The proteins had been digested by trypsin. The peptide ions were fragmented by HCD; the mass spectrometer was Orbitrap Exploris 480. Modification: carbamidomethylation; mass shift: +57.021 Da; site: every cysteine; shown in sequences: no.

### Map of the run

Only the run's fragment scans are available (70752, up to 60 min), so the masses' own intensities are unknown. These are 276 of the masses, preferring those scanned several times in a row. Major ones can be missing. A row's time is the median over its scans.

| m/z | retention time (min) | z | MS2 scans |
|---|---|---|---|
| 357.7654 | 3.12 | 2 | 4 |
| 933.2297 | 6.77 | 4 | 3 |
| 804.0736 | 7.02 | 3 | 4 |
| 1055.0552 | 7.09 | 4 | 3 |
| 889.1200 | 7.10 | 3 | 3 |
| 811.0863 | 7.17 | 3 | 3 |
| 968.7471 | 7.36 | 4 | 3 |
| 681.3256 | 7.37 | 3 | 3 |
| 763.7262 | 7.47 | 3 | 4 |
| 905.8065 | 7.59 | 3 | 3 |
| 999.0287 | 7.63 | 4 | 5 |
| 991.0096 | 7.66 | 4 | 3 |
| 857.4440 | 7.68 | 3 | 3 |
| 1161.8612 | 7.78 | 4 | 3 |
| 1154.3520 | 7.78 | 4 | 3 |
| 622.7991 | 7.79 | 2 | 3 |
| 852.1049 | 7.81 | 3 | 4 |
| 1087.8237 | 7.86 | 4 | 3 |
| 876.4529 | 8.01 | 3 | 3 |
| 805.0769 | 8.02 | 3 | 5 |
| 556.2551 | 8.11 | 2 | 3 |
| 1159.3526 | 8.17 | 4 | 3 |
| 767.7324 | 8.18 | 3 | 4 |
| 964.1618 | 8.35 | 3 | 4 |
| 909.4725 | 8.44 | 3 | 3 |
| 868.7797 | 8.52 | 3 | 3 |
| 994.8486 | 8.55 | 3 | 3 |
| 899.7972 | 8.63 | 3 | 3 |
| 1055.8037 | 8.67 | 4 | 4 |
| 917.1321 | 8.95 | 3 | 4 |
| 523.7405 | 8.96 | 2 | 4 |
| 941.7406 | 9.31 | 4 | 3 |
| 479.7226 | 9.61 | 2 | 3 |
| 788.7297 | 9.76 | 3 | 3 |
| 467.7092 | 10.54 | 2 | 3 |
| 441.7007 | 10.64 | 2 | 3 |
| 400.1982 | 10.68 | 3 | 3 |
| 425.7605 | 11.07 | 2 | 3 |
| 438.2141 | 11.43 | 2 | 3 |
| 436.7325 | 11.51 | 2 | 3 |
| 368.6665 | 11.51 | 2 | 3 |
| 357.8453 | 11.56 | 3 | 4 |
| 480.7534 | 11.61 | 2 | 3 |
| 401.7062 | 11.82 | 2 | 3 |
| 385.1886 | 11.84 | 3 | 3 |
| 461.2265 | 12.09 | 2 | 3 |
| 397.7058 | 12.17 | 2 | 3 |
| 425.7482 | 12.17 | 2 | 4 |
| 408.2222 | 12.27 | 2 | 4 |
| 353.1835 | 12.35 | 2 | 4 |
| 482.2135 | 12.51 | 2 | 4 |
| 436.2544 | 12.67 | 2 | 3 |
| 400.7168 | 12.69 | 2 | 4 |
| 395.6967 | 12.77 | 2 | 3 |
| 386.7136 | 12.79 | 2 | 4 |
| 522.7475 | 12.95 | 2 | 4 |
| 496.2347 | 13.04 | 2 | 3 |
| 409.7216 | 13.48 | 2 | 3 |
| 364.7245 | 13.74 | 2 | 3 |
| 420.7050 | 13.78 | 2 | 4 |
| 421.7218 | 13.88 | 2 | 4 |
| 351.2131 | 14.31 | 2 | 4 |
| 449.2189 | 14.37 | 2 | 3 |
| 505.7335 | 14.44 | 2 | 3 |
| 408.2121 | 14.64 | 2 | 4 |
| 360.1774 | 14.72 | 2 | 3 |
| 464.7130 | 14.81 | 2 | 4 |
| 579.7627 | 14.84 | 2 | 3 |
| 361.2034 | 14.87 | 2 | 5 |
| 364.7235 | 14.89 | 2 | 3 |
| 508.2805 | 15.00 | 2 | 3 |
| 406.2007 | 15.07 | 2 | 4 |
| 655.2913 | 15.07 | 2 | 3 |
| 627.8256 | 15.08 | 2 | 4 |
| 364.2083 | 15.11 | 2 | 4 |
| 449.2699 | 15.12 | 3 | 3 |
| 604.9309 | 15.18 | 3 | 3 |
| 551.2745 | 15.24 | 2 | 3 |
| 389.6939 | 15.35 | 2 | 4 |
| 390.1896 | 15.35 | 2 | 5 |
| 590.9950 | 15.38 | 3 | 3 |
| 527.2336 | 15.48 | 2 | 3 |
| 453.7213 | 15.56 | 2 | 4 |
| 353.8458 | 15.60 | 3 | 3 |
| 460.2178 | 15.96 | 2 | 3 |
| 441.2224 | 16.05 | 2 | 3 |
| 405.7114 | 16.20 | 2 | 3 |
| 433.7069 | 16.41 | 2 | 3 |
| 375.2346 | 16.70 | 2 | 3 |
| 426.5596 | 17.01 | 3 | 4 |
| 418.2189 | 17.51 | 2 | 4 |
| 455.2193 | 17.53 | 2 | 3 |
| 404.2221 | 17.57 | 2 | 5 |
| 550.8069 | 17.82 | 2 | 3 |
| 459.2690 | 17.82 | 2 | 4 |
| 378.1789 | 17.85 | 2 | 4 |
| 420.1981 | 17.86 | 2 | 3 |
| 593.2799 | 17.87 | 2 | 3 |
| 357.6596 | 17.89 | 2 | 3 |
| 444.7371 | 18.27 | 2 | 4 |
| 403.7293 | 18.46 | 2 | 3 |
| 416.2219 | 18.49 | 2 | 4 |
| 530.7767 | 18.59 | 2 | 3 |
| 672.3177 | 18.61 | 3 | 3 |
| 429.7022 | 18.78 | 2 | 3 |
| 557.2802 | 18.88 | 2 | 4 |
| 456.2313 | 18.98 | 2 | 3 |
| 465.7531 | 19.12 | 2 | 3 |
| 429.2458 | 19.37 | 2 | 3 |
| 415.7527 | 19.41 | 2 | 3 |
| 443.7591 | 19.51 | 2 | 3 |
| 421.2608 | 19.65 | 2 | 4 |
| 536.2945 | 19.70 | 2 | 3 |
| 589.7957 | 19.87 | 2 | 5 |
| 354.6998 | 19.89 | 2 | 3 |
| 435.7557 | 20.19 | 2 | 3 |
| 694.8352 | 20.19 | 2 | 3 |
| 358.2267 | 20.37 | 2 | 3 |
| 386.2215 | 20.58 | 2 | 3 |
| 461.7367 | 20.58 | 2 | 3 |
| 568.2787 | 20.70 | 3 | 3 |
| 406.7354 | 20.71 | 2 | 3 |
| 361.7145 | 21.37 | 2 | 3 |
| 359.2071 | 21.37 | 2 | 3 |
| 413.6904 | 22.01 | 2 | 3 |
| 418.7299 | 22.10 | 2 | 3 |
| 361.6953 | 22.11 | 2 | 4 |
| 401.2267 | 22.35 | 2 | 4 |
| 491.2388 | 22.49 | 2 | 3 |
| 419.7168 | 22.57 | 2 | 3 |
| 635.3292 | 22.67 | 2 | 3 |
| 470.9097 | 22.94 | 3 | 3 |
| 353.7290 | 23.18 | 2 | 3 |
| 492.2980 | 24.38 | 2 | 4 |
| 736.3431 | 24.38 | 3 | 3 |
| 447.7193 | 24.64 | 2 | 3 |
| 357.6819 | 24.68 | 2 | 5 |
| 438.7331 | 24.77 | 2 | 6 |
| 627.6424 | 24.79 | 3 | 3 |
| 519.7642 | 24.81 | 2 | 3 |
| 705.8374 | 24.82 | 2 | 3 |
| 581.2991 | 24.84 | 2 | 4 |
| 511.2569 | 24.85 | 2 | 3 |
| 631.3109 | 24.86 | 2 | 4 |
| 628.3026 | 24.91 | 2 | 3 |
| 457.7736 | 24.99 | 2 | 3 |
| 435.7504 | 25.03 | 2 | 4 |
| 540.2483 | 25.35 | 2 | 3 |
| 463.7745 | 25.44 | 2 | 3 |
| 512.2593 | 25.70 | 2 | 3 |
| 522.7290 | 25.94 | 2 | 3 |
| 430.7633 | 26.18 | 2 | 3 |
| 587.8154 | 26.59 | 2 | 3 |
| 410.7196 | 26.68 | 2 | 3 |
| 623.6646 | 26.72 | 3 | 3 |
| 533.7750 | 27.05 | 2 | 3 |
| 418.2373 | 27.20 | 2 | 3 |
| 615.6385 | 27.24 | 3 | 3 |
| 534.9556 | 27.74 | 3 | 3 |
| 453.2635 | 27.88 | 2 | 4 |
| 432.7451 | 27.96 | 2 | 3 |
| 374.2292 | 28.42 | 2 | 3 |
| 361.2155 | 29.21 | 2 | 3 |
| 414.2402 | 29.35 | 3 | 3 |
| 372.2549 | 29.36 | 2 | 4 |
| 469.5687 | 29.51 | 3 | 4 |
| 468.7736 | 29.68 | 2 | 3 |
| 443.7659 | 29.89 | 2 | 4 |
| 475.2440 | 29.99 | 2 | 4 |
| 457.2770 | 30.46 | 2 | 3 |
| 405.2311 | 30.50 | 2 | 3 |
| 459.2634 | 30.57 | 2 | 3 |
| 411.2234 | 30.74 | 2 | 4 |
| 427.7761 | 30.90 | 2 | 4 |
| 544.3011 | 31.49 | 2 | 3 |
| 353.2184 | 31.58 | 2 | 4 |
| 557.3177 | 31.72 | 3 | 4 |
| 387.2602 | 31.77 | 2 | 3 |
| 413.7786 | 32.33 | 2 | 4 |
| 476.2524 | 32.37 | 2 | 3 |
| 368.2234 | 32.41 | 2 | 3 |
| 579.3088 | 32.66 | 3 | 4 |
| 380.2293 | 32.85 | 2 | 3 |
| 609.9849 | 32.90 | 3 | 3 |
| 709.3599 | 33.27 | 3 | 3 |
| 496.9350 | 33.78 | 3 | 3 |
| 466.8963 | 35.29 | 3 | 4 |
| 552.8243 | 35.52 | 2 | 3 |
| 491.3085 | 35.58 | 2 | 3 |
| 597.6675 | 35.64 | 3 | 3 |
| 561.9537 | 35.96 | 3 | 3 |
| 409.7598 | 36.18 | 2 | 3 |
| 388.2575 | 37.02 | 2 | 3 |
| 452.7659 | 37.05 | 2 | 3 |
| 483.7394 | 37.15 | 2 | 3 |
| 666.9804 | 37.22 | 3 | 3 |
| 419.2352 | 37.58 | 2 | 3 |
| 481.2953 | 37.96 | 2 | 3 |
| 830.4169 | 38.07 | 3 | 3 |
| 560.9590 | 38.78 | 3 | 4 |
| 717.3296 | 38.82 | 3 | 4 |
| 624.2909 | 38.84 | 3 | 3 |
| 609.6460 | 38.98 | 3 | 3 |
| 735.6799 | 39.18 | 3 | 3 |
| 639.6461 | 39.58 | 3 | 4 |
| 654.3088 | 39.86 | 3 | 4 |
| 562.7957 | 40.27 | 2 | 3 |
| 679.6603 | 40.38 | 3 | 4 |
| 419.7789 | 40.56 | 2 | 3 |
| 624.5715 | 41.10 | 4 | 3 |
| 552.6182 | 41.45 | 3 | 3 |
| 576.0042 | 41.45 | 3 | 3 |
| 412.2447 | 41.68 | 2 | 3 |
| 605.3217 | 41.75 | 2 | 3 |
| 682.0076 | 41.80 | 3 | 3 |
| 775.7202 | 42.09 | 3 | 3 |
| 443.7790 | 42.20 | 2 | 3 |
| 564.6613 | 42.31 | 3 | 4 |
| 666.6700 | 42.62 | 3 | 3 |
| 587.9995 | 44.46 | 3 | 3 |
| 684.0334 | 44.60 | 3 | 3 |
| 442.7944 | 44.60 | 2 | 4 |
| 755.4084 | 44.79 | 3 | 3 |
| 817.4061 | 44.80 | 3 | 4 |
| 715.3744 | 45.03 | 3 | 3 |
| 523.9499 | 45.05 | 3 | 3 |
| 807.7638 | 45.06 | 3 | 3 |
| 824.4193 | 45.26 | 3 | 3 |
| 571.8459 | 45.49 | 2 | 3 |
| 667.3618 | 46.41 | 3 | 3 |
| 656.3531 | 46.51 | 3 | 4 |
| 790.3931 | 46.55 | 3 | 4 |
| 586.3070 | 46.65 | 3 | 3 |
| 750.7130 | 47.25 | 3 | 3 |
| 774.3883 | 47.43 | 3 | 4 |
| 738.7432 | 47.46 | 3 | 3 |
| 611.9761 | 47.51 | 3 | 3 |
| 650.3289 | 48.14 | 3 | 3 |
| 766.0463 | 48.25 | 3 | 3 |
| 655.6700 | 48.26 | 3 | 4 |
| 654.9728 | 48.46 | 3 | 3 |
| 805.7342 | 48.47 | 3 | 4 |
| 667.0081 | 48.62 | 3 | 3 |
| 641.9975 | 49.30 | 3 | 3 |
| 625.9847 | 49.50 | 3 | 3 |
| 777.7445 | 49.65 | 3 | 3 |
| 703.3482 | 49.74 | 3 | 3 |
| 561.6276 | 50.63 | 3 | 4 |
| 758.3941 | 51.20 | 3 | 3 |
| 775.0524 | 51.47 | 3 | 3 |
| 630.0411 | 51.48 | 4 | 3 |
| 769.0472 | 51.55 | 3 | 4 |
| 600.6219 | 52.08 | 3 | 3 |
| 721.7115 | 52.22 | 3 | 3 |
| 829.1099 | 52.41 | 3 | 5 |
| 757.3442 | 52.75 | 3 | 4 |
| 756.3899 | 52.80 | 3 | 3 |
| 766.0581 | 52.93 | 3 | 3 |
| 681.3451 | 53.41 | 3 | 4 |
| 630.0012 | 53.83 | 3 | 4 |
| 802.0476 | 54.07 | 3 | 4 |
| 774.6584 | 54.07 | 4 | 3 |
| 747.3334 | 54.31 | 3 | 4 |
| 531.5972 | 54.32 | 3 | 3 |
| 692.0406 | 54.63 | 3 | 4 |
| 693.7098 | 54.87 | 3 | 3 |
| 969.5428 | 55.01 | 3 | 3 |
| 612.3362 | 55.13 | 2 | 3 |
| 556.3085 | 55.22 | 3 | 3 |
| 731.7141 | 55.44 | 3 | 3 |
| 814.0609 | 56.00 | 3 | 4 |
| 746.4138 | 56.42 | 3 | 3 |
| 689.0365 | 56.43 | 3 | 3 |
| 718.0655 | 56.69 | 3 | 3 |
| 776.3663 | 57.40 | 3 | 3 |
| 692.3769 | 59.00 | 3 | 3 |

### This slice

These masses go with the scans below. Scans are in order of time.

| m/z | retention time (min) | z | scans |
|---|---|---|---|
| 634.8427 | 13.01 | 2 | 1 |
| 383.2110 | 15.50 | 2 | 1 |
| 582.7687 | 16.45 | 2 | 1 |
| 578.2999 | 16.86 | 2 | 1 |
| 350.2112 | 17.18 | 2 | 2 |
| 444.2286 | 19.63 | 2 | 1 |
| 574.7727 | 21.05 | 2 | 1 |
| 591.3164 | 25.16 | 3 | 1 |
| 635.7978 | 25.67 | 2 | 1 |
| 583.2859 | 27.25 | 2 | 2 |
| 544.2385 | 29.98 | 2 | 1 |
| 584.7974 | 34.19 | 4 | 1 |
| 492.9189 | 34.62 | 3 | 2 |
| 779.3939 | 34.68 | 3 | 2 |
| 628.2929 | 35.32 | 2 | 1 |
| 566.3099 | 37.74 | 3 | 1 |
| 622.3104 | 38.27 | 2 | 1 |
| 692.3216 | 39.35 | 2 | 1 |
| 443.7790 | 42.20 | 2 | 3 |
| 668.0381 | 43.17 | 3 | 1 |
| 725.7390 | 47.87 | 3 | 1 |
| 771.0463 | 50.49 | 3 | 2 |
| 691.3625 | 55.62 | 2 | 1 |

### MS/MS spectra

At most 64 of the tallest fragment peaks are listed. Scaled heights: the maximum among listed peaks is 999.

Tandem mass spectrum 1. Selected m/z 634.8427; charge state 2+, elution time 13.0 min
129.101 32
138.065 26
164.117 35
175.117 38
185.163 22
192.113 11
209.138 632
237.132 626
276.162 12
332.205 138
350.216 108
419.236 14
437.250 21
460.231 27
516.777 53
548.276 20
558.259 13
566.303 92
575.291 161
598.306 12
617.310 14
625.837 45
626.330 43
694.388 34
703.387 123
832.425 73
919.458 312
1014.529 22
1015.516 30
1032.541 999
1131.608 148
Top hit: no peptide assigned

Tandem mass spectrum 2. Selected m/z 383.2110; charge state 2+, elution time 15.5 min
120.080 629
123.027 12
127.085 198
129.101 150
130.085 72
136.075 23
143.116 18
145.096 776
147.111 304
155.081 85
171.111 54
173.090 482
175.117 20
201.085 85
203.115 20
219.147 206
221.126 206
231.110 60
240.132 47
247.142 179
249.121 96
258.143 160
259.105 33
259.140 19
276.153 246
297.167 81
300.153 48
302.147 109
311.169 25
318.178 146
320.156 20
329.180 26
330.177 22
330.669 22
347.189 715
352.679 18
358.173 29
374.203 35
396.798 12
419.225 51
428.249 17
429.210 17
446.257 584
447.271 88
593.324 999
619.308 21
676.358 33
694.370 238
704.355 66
Top hit: ATFVAEK
Certainty: 99%
Fragment assignments: immonium F = 120.080 | y1-H2O = 129.101 | y1-NH3 = 130.085 | int VA-CO = 143.116 | a2 = 145.096 | y1 = 147.111 | b2-H2O = 155.081 | int VA = 171.111 | b2 = 173.090 | int AE = 201.085 | int FV-CO = 219.147 | int TF-CO = 221.126 | int TF-H2O = 231.110 | int FV = 247.142 | int TF = 249.121 | y2-H2O = 258.143 | y2 = 276.153 | y5++ = 297.167 | int VAE = 300.153 | b3-H2O = 302.147 | int FVA = 318.178 | b3 = 320.156 | y3-H2O = 329.180 | y3 = 347.189 | parent-H2O++ = 374.203 | b4 = 419.225 | y4-H2O = 428.249 | y4 = 446.257 | y5 = 593.324 | b6 = 619.308 | y6-H2O = 676.358 | y6 = 694.370

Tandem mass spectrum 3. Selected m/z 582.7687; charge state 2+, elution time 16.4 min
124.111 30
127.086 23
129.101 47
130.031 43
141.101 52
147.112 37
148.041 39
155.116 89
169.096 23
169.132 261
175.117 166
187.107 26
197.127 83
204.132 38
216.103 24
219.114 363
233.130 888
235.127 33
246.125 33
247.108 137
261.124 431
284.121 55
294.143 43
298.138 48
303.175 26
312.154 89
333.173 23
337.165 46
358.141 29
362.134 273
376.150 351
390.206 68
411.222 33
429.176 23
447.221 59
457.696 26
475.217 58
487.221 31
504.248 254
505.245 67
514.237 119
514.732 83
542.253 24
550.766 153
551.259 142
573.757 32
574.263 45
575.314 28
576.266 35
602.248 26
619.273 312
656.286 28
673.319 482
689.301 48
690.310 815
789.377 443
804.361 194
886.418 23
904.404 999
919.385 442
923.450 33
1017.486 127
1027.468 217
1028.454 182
Top hit: M[Oxidation]LDVADNSGAR
Certainty: 99%
Fragment assignments: y1 = 175.117 | b2-CH4SO = 197.127 | a2 = 233.130 | b2 = 261.124 | y3 = 303.175 | b3-CH4SO = 312.154 | b3-H2O = 358.141 | b3 = 376.150 | y4 = 390.206 | b4-CH4SO = 411.222 | a4 = 447.221 | b4 = 475.217 | y5-NH3 = 487.221 | y5 = 504.248 | parent-CH4SO++ = 550.766 | parent-H2O++ = 573.757 | parent-H2O++ M+1 = 574.263 | y6-NH3 = 602.248 | y6 = 619.273 | y7 = 690.310 | y8 = 789.377 | y9 = 904.404 | y10 = 1017.486

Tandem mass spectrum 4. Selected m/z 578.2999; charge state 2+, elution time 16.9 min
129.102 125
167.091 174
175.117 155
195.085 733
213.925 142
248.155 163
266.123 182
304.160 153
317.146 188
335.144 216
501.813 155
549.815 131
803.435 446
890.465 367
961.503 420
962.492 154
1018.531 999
Top hit: HGASPSYAPIR
Certainty: 99%
Fragment assignments: a2 = 167.091 | y1 = 175.117 | b2 = 195.085 | b3 = 266.123 | b4-H2O = 335.144 | y7 = 803.435 | y8 = 890.465 | y9 = 961.503 | y10 = 1018.531

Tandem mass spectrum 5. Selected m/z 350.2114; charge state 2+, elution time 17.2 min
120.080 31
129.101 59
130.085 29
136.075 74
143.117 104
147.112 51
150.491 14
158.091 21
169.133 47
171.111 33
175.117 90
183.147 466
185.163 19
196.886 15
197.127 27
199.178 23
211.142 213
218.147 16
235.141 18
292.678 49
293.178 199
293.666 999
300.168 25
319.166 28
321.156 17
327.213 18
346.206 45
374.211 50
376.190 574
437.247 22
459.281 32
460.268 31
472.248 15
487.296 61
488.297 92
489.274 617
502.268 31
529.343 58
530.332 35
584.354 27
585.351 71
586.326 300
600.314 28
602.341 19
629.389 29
Top hit: LPLGGSR
Certainty: 85%
Could also be: other (confidence 15%)
Fragment assignments: int LG-CO = 143.117 | y1-NH3 = 158.091 | int LG = 171.111 | y1 = 175.117 | a2 = 183.147 | b2 = 211.142 | y6++ = 293.666 | y3 = 319.166 | y4 = 376.190 | y5-NH3 = 472.248 | y5 = 489.274 | y6 = 586.326

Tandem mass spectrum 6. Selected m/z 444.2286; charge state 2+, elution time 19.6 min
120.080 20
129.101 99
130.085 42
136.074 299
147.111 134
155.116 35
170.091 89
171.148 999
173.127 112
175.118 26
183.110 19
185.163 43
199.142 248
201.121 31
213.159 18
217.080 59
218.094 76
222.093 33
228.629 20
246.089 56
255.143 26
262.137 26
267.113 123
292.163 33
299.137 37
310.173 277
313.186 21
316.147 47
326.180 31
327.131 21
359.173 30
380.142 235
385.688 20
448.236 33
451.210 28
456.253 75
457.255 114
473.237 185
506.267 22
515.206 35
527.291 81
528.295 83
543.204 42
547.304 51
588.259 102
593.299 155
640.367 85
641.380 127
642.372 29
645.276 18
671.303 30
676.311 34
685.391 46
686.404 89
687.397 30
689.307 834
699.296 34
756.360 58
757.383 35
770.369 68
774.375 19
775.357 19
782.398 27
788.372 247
Top hit: VVTDYYK
Certainty: 99%
Fragment assignments: y1-H2O = 129.101 | y1-NH3 = 130.085 | immonium Y = 136.074 | y1 = 147.111 | a2 = 171.148 | int VT-CO = 173.127 | int VT-H2O = 183.110 | b2 = 199.142 | int VT = 201.121 | int TD = 217.080 | y2-H2O = 292.163 | int YY-CO = 299.137 | y2 = 310.173 | int VTD = 316.147 | int YY = 327.131 | int TDY = 380.142 | y6-H2O++ = 385.688 | y3 = 473.237 | int TDYY = 543.204 | y4 = 588.259 | y5-H2O = 671.303 | y5 = 689.307 | y6-H2O = 770.369 | y6 = 788.372

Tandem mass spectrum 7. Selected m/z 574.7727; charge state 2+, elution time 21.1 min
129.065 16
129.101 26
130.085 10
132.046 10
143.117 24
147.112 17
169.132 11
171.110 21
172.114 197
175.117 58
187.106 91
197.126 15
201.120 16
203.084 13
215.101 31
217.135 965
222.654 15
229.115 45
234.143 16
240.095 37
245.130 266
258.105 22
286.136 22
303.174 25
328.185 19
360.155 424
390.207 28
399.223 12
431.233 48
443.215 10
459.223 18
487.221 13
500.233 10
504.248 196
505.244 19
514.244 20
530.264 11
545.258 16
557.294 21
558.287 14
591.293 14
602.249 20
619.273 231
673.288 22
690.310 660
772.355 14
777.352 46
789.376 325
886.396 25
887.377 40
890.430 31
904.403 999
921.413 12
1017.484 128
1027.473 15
Relative to scan 3, this peptide measures about 15.99 Da lighter. The peaks in common include scan 3's y3, y4, y5, y6, y7, y8, y9 and y10. Shifted by that mass: that scan's b2 to 245.130, b3 to 360.155, b4 to 459.223.
Top hit: MLDVADNSGAR
Certainty: 99%
Fragment assignments: int GA = 129.065 | int VA-CO = 143.117 | int VA = 171.110 | y1 = 175.117 | int DV-CO = 187.106 | int LD-CO = 201.120 | int DV = 215.101 | a2 = 217.135 | int LD = 229.115 | b2 = 245.130 | int DVA = 286.136 | y3 = 303.174 | int LDV = 328.185 | b3 = 360.155 | y4 = 390.207 | int LDVA = 399.223 | b4 = 459.223 | y5-NH3 = 487.221 | y5 = 504.248 | b5 = 530.264 | y6-NH3 = 602.249 | y6 = 619.273 | y7-NH3 = 673.288 | y7 = 690.310 | y8-NH3 = 772.355 | y8 = 789.376 | y9-H2O = 886.396 | y9-NH3 = 887.377 | y9 = 904.403 | y10 = 1017.484

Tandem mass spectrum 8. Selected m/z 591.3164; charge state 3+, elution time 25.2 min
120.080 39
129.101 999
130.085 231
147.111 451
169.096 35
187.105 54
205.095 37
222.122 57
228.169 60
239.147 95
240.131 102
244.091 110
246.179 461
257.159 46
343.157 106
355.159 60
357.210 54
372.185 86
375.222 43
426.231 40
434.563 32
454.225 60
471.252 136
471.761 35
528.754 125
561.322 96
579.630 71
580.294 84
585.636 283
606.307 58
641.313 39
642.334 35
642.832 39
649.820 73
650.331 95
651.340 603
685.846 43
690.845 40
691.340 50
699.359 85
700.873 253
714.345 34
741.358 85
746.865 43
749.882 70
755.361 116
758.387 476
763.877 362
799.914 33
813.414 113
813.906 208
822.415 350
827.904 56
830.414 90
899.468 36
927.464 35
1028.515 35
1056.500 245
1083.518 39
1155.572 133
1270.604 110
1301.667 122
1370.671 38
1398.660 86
Top hit: KQDVPAFRPGDSVEVK
Certainty: 99%
Fragment assignments: b2-H2O++ = 120.080 | y1-H2O = 129.101 | y1-NH3 = 130.085 | y1 = 147.111 | int PA = 169.096 | int SV = 187.105 | y2-H2O = 228.169 | b2-H2O = 239.147 | b2-NH3 = 240.131 | int QD = 244.091 | y2 = 246.179 | b2 = 257.159 | int QDV = 343.157 | b3-NH3 = 355.159 | y3-H2O = 357.210 | b3 = 372.185 | y3 = 375.222 | b4-NH3 = 454.225 | b4 = 471.252 | b8++ = 471.761 | y5 = 561.322 | parent-NH3+++ = 585.636 | b11++ = 606.307 | b12-NH3++ = 641.313 | y12-H2O++ = 642.334 | y12-NH3++ = 642.832 | b12++ = 649.820 | y12++ = 651.340 | b13-NH3++ = 690.845 | b13++ = 699.359 | y13++ = 700.873 | b14-NH3++ = 755.361 | y14++ = 758.387 | b14++ = 763.877 | b15++ = 813.414 | y15-NH3++ = 813.906 | y15++ = 822.415 | y8 = 830.414 | y12 = 1301.667

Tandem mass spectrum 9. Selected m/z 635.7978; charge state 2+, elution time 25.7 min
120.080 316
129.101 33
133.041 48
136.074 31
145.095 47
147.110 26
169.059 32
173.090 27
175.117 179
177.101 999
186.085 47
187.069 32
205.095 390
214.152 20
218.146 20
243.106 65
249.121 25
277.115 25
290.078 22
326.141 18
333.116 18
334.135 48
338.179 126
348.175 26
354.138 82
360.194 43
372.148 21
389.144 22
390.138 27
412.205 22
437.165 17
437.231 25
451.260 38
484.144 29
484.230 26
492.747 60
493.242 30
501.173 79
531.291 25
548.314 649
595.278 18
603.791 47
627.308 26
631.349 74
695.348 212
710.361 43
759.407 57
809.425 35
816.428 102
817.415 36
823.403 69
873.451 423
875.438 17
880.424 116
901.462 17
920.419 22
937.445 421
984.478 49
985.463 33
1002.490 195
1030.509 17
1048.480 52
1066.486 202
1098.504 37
Top hit: GFEGGQM[Oxidation]PLYR
Certainty: 99%
Fragment assignments: immonium F = 120.080 | immonium Y = 136.074 | int EG-H2O = 169.059 | y1 = 175.117 | a2 = 177.101 | int GQ = 186.085 | int EG = 187.069 | b2 = 205.095 | int GGQ = 243.106 | int FE-CO = 249.121 | int FE = 277.115 | int GQM[Oxidation] = 333.116 | b3 = 334.135 | y2 = 338.179 | y5++ = 348.175 | int EGGQ = 372.148 | int GGQM[Oxidation] = 390.138 | y6++ = 412.205 | y3 = 451.260 | y4-NH3 = 531.291 | y4 = 548.314 | parent-CH4SO++ = 603.791 | y5-CH4SO = 631.349 | y5 = 695.348 | y6-CH4SO = 759.407 | y7-CH4SO = 816.428 | y6 = 823.403 | y8-CH4SO = 873.451 | y7 = 880.424 | y8-NH3 = 920.419 | y8 = 937.445 | y9-CH4SO = 1002.490 | y9-H2O = 1048.480 | y9 = 1066.486

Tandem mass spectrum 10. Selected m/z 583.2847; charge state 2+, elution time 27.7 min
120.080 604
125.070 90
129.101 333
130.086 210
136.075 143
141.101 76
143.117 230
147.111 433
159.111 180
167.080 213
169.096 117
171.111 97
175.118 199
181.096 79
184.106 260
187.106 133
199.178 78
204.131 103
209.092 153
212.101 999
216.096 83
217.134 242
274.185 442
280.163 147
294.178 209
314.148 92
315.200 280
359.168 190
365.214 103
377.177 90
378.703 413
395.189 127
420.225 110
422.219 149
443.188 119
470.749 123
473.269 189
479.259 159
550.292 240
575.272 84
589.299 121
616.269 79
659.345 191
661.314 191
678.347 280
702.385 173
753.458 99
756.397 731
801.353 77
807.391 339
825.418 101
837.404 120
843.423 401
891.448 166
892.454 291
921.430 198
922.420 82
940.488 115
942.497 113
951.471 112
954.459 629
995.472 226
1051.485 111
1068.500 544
Top hit: PNFEQANAFK
Certainty: 99%
Fragment assignments: immonium F = 120.080 | y1-H2O = 129.101 | y1-NH3 = 130.086 | y1 = 147.111 | a2 = 184.106 | b2 = 212.101 | y2 = 294.178 | b3 = 359.168 | y3 = 365.214 | y4 = 479.259 | y5 = 550.292 | b5 = 616.269 | y6 = 678.347 | y7 = 807.391 | y8 = 954.459 | y9 = 1068.500

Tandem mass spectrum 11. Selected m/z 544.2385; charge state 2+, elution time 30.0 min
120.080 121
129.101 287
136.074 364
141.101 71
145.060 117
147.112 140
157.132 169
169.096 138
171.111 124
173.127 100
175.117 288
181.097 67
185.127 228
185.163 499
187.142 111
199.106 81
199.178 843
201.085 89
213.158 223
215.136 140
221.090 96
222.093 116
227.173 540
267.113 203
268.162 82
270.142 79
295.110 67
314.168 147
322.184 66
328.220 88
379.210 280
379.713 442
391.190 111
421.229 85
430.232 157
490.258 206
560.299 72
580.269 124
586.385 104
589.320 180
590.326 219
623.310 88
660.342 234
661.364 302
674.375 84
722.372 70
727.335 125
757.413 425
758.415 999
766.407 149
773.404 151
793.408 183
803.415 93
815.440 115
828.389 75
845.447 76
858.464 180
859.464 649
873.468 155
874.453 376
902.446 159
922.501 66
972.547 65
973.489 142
Top hit: SGDTFEEFR
Certainty: 90%
Fragment assignments: immonium F = 120.080 | b2 = 145.060 | y1 = 175.117 | y2 = 322.184 | y4 = 580.269 | y5 = 727.335 | y6 = 828.389
Apparently also in the isolation window: LITPAVVSER (2+), giving b2 = 227.173 | b3 = 328.220 | y3 = 391.190 | y4 = 490.258 | y7 = 757.413 | y8 = 858.464

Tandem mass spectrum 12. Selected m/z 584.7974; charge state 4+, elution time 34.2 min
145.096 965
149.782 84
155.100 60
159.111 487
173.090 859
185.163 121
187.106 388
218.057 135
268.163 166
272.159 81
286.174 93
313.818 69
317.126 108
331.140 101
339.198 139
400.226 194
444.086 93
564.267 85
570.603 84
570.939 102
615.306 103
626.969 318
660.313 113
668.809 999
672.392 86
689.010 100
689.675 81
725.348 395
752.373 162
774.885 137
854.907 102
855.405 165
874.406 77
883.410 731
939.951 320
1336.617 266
Top hit: TAVSVLGCVLPEKDDHNTPGAR
Certainty: 90%
Fragment assignments: a2 = 145.096 | int VS-CO = 159.111 | b2 = 173.090 | int VS = 187.106 | int GC = 218.057 | int VSV-H2O = 268.163 | b3 = 272.159 | int VSV = 286.174 | int GCV = 317.126 | int LGC = 331.140 | y4 = 400.226 | y17+++ = 626.969 | y12++ = 668.809 | y13++ = 725.348 | y7 = 752.373 | y14++ = 774.885 | y15++ = 854.907 | y15++ M+1 = 855.405 | y16-H2O++ = 874.406 | y16++ = 883.410 | y17++ = 939.951 | y12 = 1336.617

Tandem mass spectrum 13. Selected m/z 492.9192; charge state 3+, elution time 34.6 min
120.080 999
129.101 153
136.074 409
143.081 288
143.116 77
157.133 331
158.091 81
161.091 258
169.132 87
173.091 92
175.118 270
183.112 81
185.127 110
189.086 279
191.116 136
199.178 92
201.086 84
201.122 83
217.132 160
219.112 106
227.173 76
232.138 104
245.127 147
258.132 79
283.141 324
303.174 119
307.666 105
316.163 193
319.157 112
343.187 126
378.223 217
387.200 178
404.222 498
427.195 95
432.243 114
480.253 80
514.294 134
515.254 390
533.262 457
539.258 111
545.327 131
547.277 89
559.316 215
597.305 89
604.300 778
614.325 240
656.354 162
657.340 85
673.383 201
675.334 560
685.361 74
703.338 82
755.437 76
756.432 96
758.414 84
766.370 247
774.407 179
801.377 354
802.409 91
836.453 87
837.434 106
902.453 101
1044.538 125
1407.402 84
Top hit: STPFAAQVAAETAGR
Certainty: 99%
Fragment assignments: immonium F = 120.080 | int AA = 143.081 | y1-NH3 = 158.091 | a2 = 161.091 | int TA = 173.091 | y1 = 175.118 | b2 = 189.086 | int FA-CO = 191.116 | int AE = 201.086 | int PF-CO = 217.132 | int FA = 219.112 | y2 = 232.138 | int PF = 245.127 | y5-H2O++ = 258.132 | y3 = 303.174 | int PFA = 316.163 | y4-NH3 = 387.200 | y4 = 404.222 | y5-H2O = 515.254 | y5 = 533.262 | y6 = 604.300 | int PFAAQV = 614.325 | y7 = 675.334 | b7 = 703.338 | y8 = 774.407 | b8 = 802.409 | y9 = 902.453 | y11 = 1044.538

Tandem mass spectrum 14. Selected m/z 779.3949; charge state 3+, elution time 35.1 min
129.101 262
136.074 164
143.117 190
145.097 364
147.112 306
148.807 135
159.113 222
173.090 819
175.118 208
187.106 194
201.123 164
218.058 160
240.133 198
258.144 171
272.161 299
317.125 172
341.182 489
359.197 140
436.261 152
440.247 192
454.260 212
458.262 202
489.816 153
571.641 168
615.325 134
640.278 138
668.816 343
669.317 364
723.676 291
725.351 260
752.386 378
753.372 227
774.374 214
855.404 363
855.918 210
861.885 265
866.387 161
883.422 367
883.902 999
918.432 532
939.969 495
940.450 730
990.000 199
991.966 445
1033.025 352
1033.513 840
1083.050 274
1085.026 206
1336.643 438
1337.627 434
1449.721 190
The same neutral mass as scan 12, in a different charge state. Recurring here: scan 12's b2, b3, y7, y12, y12++, y13++, y16++ and y17++.
Top hit: TAVSVLGCVLPEKDDHNTPGAR
Certainty: 90%
Fragment assignments: a2 = 145.097 | b2 = 173.090 | y1 = 175.118 | int AVS-H2O = 240.133 | int AVS = 258.144 | b3 = 272.161 | b4-H2O = 341.182 | b4 = 359.197 | b5-H2O = 440.247 | b5 = 458.262 | y6 = 615.325 | y12++ = 668.816 | y12++ M+1 = 669.317 | y13++ = 725.351 | y7 = 752.386 | y16++ = 883.422 | y17++ = 939.969 | y19++ = 1033.025 | y12 = 1336.643 | y13 = 1449.721

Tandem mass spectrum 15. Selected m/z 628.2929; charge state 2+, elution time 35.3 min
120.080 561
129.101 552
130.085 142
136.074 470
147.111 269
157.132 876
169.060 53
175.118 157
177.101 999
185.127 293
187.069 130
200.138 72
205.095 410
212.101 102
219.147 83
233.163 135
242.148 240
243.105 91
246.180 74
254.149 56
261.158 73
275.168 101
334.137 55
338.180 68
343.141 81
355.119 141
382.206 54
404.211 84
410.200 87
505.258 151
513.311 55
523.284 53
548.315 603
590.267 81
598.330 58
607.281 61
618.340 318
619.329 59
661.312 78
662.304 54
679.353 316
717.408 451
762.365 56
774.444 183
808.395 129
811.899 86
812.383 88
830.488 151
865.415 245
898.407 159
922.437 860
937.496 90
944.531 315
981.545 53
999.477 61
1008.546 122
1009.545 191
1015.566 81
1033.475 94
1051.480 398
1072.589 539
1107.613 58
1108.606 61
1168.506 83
Compared with scan 9, the neutral mass is about 15.01 Da lighter. The peaks in common include that scan's b2, b3, y1, y2 and y4. Shifted by that mass: scan 9's y6 to 808.395, y7 to 865.415, y8 to 922.437, y9 to 1051.480.
Top hit: GFEGGQ[Deamidated]MPLYR
Certainty: 99%
Fragment assignments: immonium F = 120.080 | immonium Y = 136.074 | int EG-H2O = 169.060 | y1 = 175.118 | a2 = 177.101 | int EG = 187.069 | b2 = 205.095 | b3 = 334.137 | y2 = 338.180 | y4 = 548.315 | y5 = 679.353 | y6 = 808.395 | y7 = 865.415 | y8 = 922.437 | y9-H2O = 1033.475 | y9 = 1051.480

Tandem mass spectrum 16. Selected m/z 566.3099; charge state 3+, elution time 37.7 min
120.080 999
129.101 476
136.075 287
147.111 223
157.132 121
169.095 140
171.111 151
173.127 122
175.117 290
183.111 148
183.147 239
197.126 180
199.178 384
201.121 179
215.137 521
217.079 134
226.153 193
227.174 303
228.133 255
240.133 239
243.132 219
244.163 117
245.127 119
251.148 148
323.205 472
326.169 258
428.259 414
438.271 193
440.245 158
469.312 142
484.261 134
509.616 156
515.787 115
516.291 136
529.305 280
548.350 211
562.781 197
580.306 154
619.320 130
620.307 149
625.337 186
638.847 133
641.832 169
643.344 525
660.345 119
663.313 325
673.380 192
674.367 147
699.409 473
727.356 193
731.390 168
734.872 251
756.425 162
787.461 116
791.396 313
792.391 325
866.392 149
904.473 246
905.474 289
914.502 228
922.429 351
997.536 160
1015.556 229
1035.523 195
Top hit: ELTPAAVTGTLNTPVGR
Certainty: 99%
Fragment assignments: y1 = 175.117 | a2 = 215.137 | int PAA = 240.133 | b2 = 243.132 | b3-H2O = 326.169 | y4 = 428.259 | int PAAVT = 440.245 | y5 = 529.305 | y6-H2O = 625.337 | y6 = 643.344 | y7 = 756.425 | y9 = 914.502 | y10-H2O = 997.536 | y10 = 1015.556

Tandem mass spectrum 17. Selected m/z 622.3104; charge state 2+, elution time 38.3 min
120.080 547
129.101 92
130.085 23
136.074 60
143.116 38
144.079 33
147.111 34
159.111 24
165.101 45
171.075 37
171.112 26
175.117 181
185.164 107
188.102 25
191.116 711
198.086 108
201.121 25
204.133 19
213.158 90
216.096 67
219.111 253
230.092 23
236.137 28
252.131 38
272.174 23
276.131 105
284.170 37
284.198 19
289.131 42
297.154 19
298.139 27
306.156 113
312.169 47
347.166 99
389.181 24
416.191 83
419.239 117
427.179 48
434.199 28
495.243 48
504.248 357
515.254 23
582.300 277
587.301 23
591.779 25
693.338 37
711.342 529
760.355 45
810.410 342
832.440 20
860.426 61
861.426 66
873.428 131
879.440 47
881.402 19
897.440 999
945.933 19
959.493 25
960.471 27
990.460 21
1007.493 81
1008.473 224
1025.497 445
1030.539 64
Top hit: AFQSVEYIMR
Certainty: 99%
Fragment assignments: immonium F = 120.080 | immonium Y = 136.074 | y1 = 175.117 | int QS-CO = 188.102 | a2 = 191.116 | int QS-H2O = 198.086 | int QS = 216.096 | b2 = 219.111 | int FQ = 276.131 | y2-NH3 = 289.131 | y2 = 306.156 | b3 = 347.166 | b4-H2O = 416.191 | y3 = 419.239 | b4 = 434.199 | y8-H2O++ = 504.248 | b5-H2O = 515.254 | y4 = 582.300 | y5-H2O = 693.338 | y5 = 711.342 | y6 = 810.410 | y7 = 897.440 | y8-H2O = 1007.493 | y8-NH3 = 1008.473 | y8 = 1025.497

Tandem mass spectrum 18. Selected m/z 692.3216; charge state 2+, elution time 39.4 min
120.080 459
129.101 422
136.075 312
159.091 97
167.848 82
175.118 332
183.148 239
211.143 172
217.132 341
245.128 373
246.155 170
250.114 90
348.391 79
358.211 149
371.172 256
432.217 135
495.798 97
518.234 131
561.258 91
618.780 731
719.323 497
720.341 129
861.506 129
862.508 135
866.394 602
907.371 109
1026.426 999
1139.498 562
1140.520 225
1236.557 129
Top hit: FPLCFSAEGEAR
Certainty: 99%
Fragment assignments: immonium F = 120.080 | y1 = 175.118 | int PL-CO = 183.148 | int PL = 211.143 | a2 = 217.132 | b2 = 245.128 | y2 = 246.155 | b3 = 358.211 | int PLC = 371.172 | y4 = 432.217 | b4 = 518.234 | y5 = 561.258 | y11++ = 618.780 | y7 = 719.323 | y8 = 866.394 | y9 = 1026.426 | y10 = 1139.498 | y11 = 1236.557

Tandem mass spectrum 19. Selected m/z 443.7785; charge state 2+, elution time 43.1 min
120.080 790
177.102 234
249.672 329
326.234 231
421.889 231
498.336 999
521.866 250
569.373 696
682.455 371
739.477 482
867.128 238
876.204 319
Top hit: FGLAPLIR
Certainty: 99%
Fragment assignments: immonium F = 120.080 | a2 = 177.102 | y4++ = 249.672 | y4 = 498.336 | y5 = 569.373 | y6 = 682.455 | y7 = 739.477

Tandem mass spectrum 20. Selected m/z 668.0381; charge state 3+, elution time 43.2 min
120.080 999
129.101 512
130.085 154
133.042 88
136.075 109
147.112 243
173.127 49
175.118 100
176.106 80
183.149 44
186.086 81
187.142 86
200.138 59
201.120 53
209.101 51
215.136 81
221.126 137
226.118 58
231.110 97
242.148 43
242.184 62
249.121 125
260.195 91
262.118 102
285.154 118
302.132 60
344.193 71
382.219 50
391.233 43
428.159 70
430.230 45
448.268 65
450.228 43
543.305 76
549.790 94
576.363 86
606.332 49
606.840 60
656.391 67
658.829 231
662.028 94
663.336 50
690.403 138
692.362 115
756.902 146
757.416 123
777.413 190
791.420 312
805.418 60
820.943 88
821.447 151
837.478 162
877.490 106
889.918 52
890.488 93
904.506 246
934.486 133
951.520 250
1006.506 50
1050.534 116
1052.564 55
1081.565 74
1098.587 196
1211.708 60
Top hit: FTLKSDVLFNFNKSTLK
Certainty: 99%
Fragment assignments: immonium F = 120.080 | y1-H2O = 129.101 | y1-NH3 = 130.085 | y1 = 147.112 | int TL-CO = 187.142 | int TL = 215.136 | a2 = 221.126 | b2-H2O = 231.110 | y2-H2O = 242.184 | b2 = 249.121 | y2 = 260.195 | int FN = 262.118 | int SDV = 302.132 | b3-H2O = 344.193 | y4 = 448.268 | y9++ = 549.790 | y5 = 576.363 | y10++ = 606.332 | parent-H2O+++ = 662.028 | y6 = 690.403 | b6 = 692.362 | y13++ = 756.902 | b7 = 791.420 | y14++ = 820.943 | y14++ M+1 = 821.447 | y7 = 837.478 | y15++ = 877.490 | b8 = 904.506 | y8-NH3 = 934.486 | y8 = 951.520 | y9-NH3 = 1081.565 | y9 = 1098.587

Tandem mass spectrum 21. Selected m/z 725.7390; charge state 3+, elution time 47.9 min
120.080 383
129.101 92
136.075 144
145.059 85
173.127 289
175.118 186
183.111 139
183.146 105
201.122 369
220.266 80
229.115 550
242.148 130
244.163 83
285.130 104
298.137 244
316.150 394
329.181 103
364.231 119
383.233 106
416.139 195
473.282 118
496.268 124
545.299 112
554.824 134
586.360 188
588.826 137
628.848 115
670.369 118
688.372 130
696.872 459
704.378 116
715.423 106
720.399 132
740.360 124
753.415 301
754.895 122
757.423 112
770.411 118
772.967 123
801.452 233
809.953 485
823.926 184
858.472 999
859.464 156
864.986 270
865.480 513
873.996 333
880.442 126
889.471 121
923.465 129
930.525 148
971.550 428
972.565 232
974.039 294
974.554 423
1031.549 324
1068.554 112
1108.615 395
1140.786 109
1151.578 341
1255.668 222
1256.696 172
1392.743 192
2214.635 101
Top hit: LDSLQLLHFHLGSQLANIR
Certainty: 99%
Fragment assignments: immonium F = 120.080 | int GS = 145.059 | y1 = 175.118 | a2 = 201.122 | b2 = 229.115 | int LQ = 242.148 | int HF = 285.130 | b3-H2O = 298.137 | b3 = 316.150 | int SLQ = 329.181 | int LLH = 364.231 | y4 = 473.282 | y5 = 586.360 | b6 = 670.369 | y12-NH3++ = 688.372 | y12++ = 696.872 | y13++ = 753.415 | y7 = 801.452 | y14++ = 809.953 | y8 = 858.472 | y15-H2O++ = 864.986 | y15-NH3++ = 865.480 | y15++ = 873.996 | y16++ = 930.525 | y9 = 971.550 | y17++ = 974.039 | y18++ = 1031.549 | y10 = 1108.615 | y11 = 1255.668 | y12 = 1392.743

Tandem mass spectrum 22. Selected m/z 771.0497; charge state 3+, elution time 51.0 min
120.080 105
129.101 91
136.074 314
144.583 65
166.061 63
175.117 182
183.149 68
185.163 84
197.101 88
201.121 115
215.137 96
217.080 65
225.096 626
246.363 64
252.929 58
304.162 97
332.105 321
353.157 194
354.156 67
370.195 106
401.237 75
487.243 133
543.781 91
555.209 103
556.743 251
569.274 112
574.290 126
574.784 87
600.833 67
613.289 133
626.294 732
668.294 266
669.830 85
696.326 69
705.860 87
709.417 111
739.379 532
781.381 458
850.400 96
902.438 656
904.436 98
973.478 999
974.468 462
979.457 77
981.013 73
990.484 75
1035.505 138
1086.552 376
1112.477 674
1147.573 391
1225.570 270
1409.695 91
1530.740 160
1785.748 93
Top hit: SHQSDLISEDILAYLGQHER
Certainty: 99%
Fragment assignments: immonium Y = 136.074 | y1 = 175.117 | a2 = 197.101 | int IS = 201.121 | int SE = 217.080 | b2 = 225.096 | y2 = 304.162 | int SED = 332.105 | b3 = 353.157 | y6++ = 370.195 | y8++ = 487.243 | y9++ = 543.781 | b5 = 555.209 | b10++ = 556.743 | y4 = 569.274 | b11++ = 613.289 | y5 = 626.294 | b6 = 668.294 | b12++ = 669.830 | b13-H2O++ = 696.326 | y6 = 739.379 | b7 = 781.381 | b8-H2O = 850.400 | y7 = 902.438 | y8 = 973.478 | b9-H2O = 979.457 | y18-NH3++ = 1035.505 | y9 = 1086.552 | b10 = 1112.477 | b11 = 1225.570 | b13 = 1409.695 | y13 = 1530.740

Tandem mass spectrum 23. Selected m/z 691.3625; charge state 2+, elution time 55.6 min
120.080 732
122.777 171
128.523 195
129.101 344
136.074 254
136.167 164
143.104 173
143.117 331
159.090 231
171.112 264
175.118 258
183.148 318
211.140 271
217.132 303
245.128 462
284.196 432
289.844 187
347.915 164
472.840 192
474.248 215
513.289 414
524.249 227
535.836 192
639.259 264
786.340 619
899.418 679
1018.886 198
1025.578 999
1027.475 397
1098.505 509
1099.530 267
Top hit: GLLAQLFDDAYR
Certainty: 99%
Fragment assignments: immonium F = 120.080 | immonium Y = 136.074 | a2 = 143.117 | b2 = 171.112 | y1 = 175.118 | b3 = 284.196 | y4 = 524.249 | y5 = 639.259 | y6 = 786.340 | y7 = 899.418 | y8 = 1027.475 | y9 = 1098.505

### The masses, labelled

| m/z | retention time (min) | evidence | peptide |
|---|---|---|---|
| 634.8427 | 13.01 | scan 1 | not assigned |
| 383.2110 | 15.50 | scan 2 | ATFVAEK |
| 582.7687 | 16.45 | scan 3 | M[Oxidation]LDVADNSGAR |
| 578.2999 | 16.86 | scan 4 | HGASPSYAPIR |
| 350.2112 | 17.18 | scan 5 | LPLGGSR |
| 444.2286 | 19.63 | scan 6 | VVTDYYK |
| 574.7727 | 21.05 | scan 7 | MLDVADNSGAR |
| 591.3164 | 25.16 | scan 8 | KQDVPAFRPGDSVEVK |
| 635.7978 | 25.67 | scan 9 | GFEGGQM[Oxidation]PLYR |
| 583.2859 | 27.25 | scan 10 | PNFEQANAFK |
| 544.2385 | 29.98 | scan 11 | SGDTFEEFR |
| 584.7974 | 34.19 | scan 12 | TAVSVLGCVLPEKDDHNTPGAR |
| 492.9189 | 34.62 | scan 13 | STPFAAQVAAETAGR |
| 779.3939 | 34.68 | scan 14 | TAVSVLGCVLPEKDDHNTPGAR |
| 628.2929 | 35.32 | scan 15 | GFEGGQ[Deamidated]MPLYR |
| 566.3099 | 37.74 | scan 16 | ELTPAAVTGTLNTPVGR |
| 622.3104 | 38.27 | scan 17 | AFQSVEYIMR |
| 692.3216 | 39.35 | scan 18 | FPLCFSAEGEAR |
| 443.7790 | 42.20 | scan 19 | FGLAPLIR |
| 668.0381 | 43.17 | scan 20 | FTLKSDVLFNFNKSTLK |
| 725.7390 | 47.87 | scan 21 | LDSLQLLHFHLGSQLANIR |
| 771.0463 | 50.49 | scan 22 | SHQSDLISEDILAYLGQHER |
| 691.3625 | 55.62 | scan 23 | GLLAQLFDDAYR |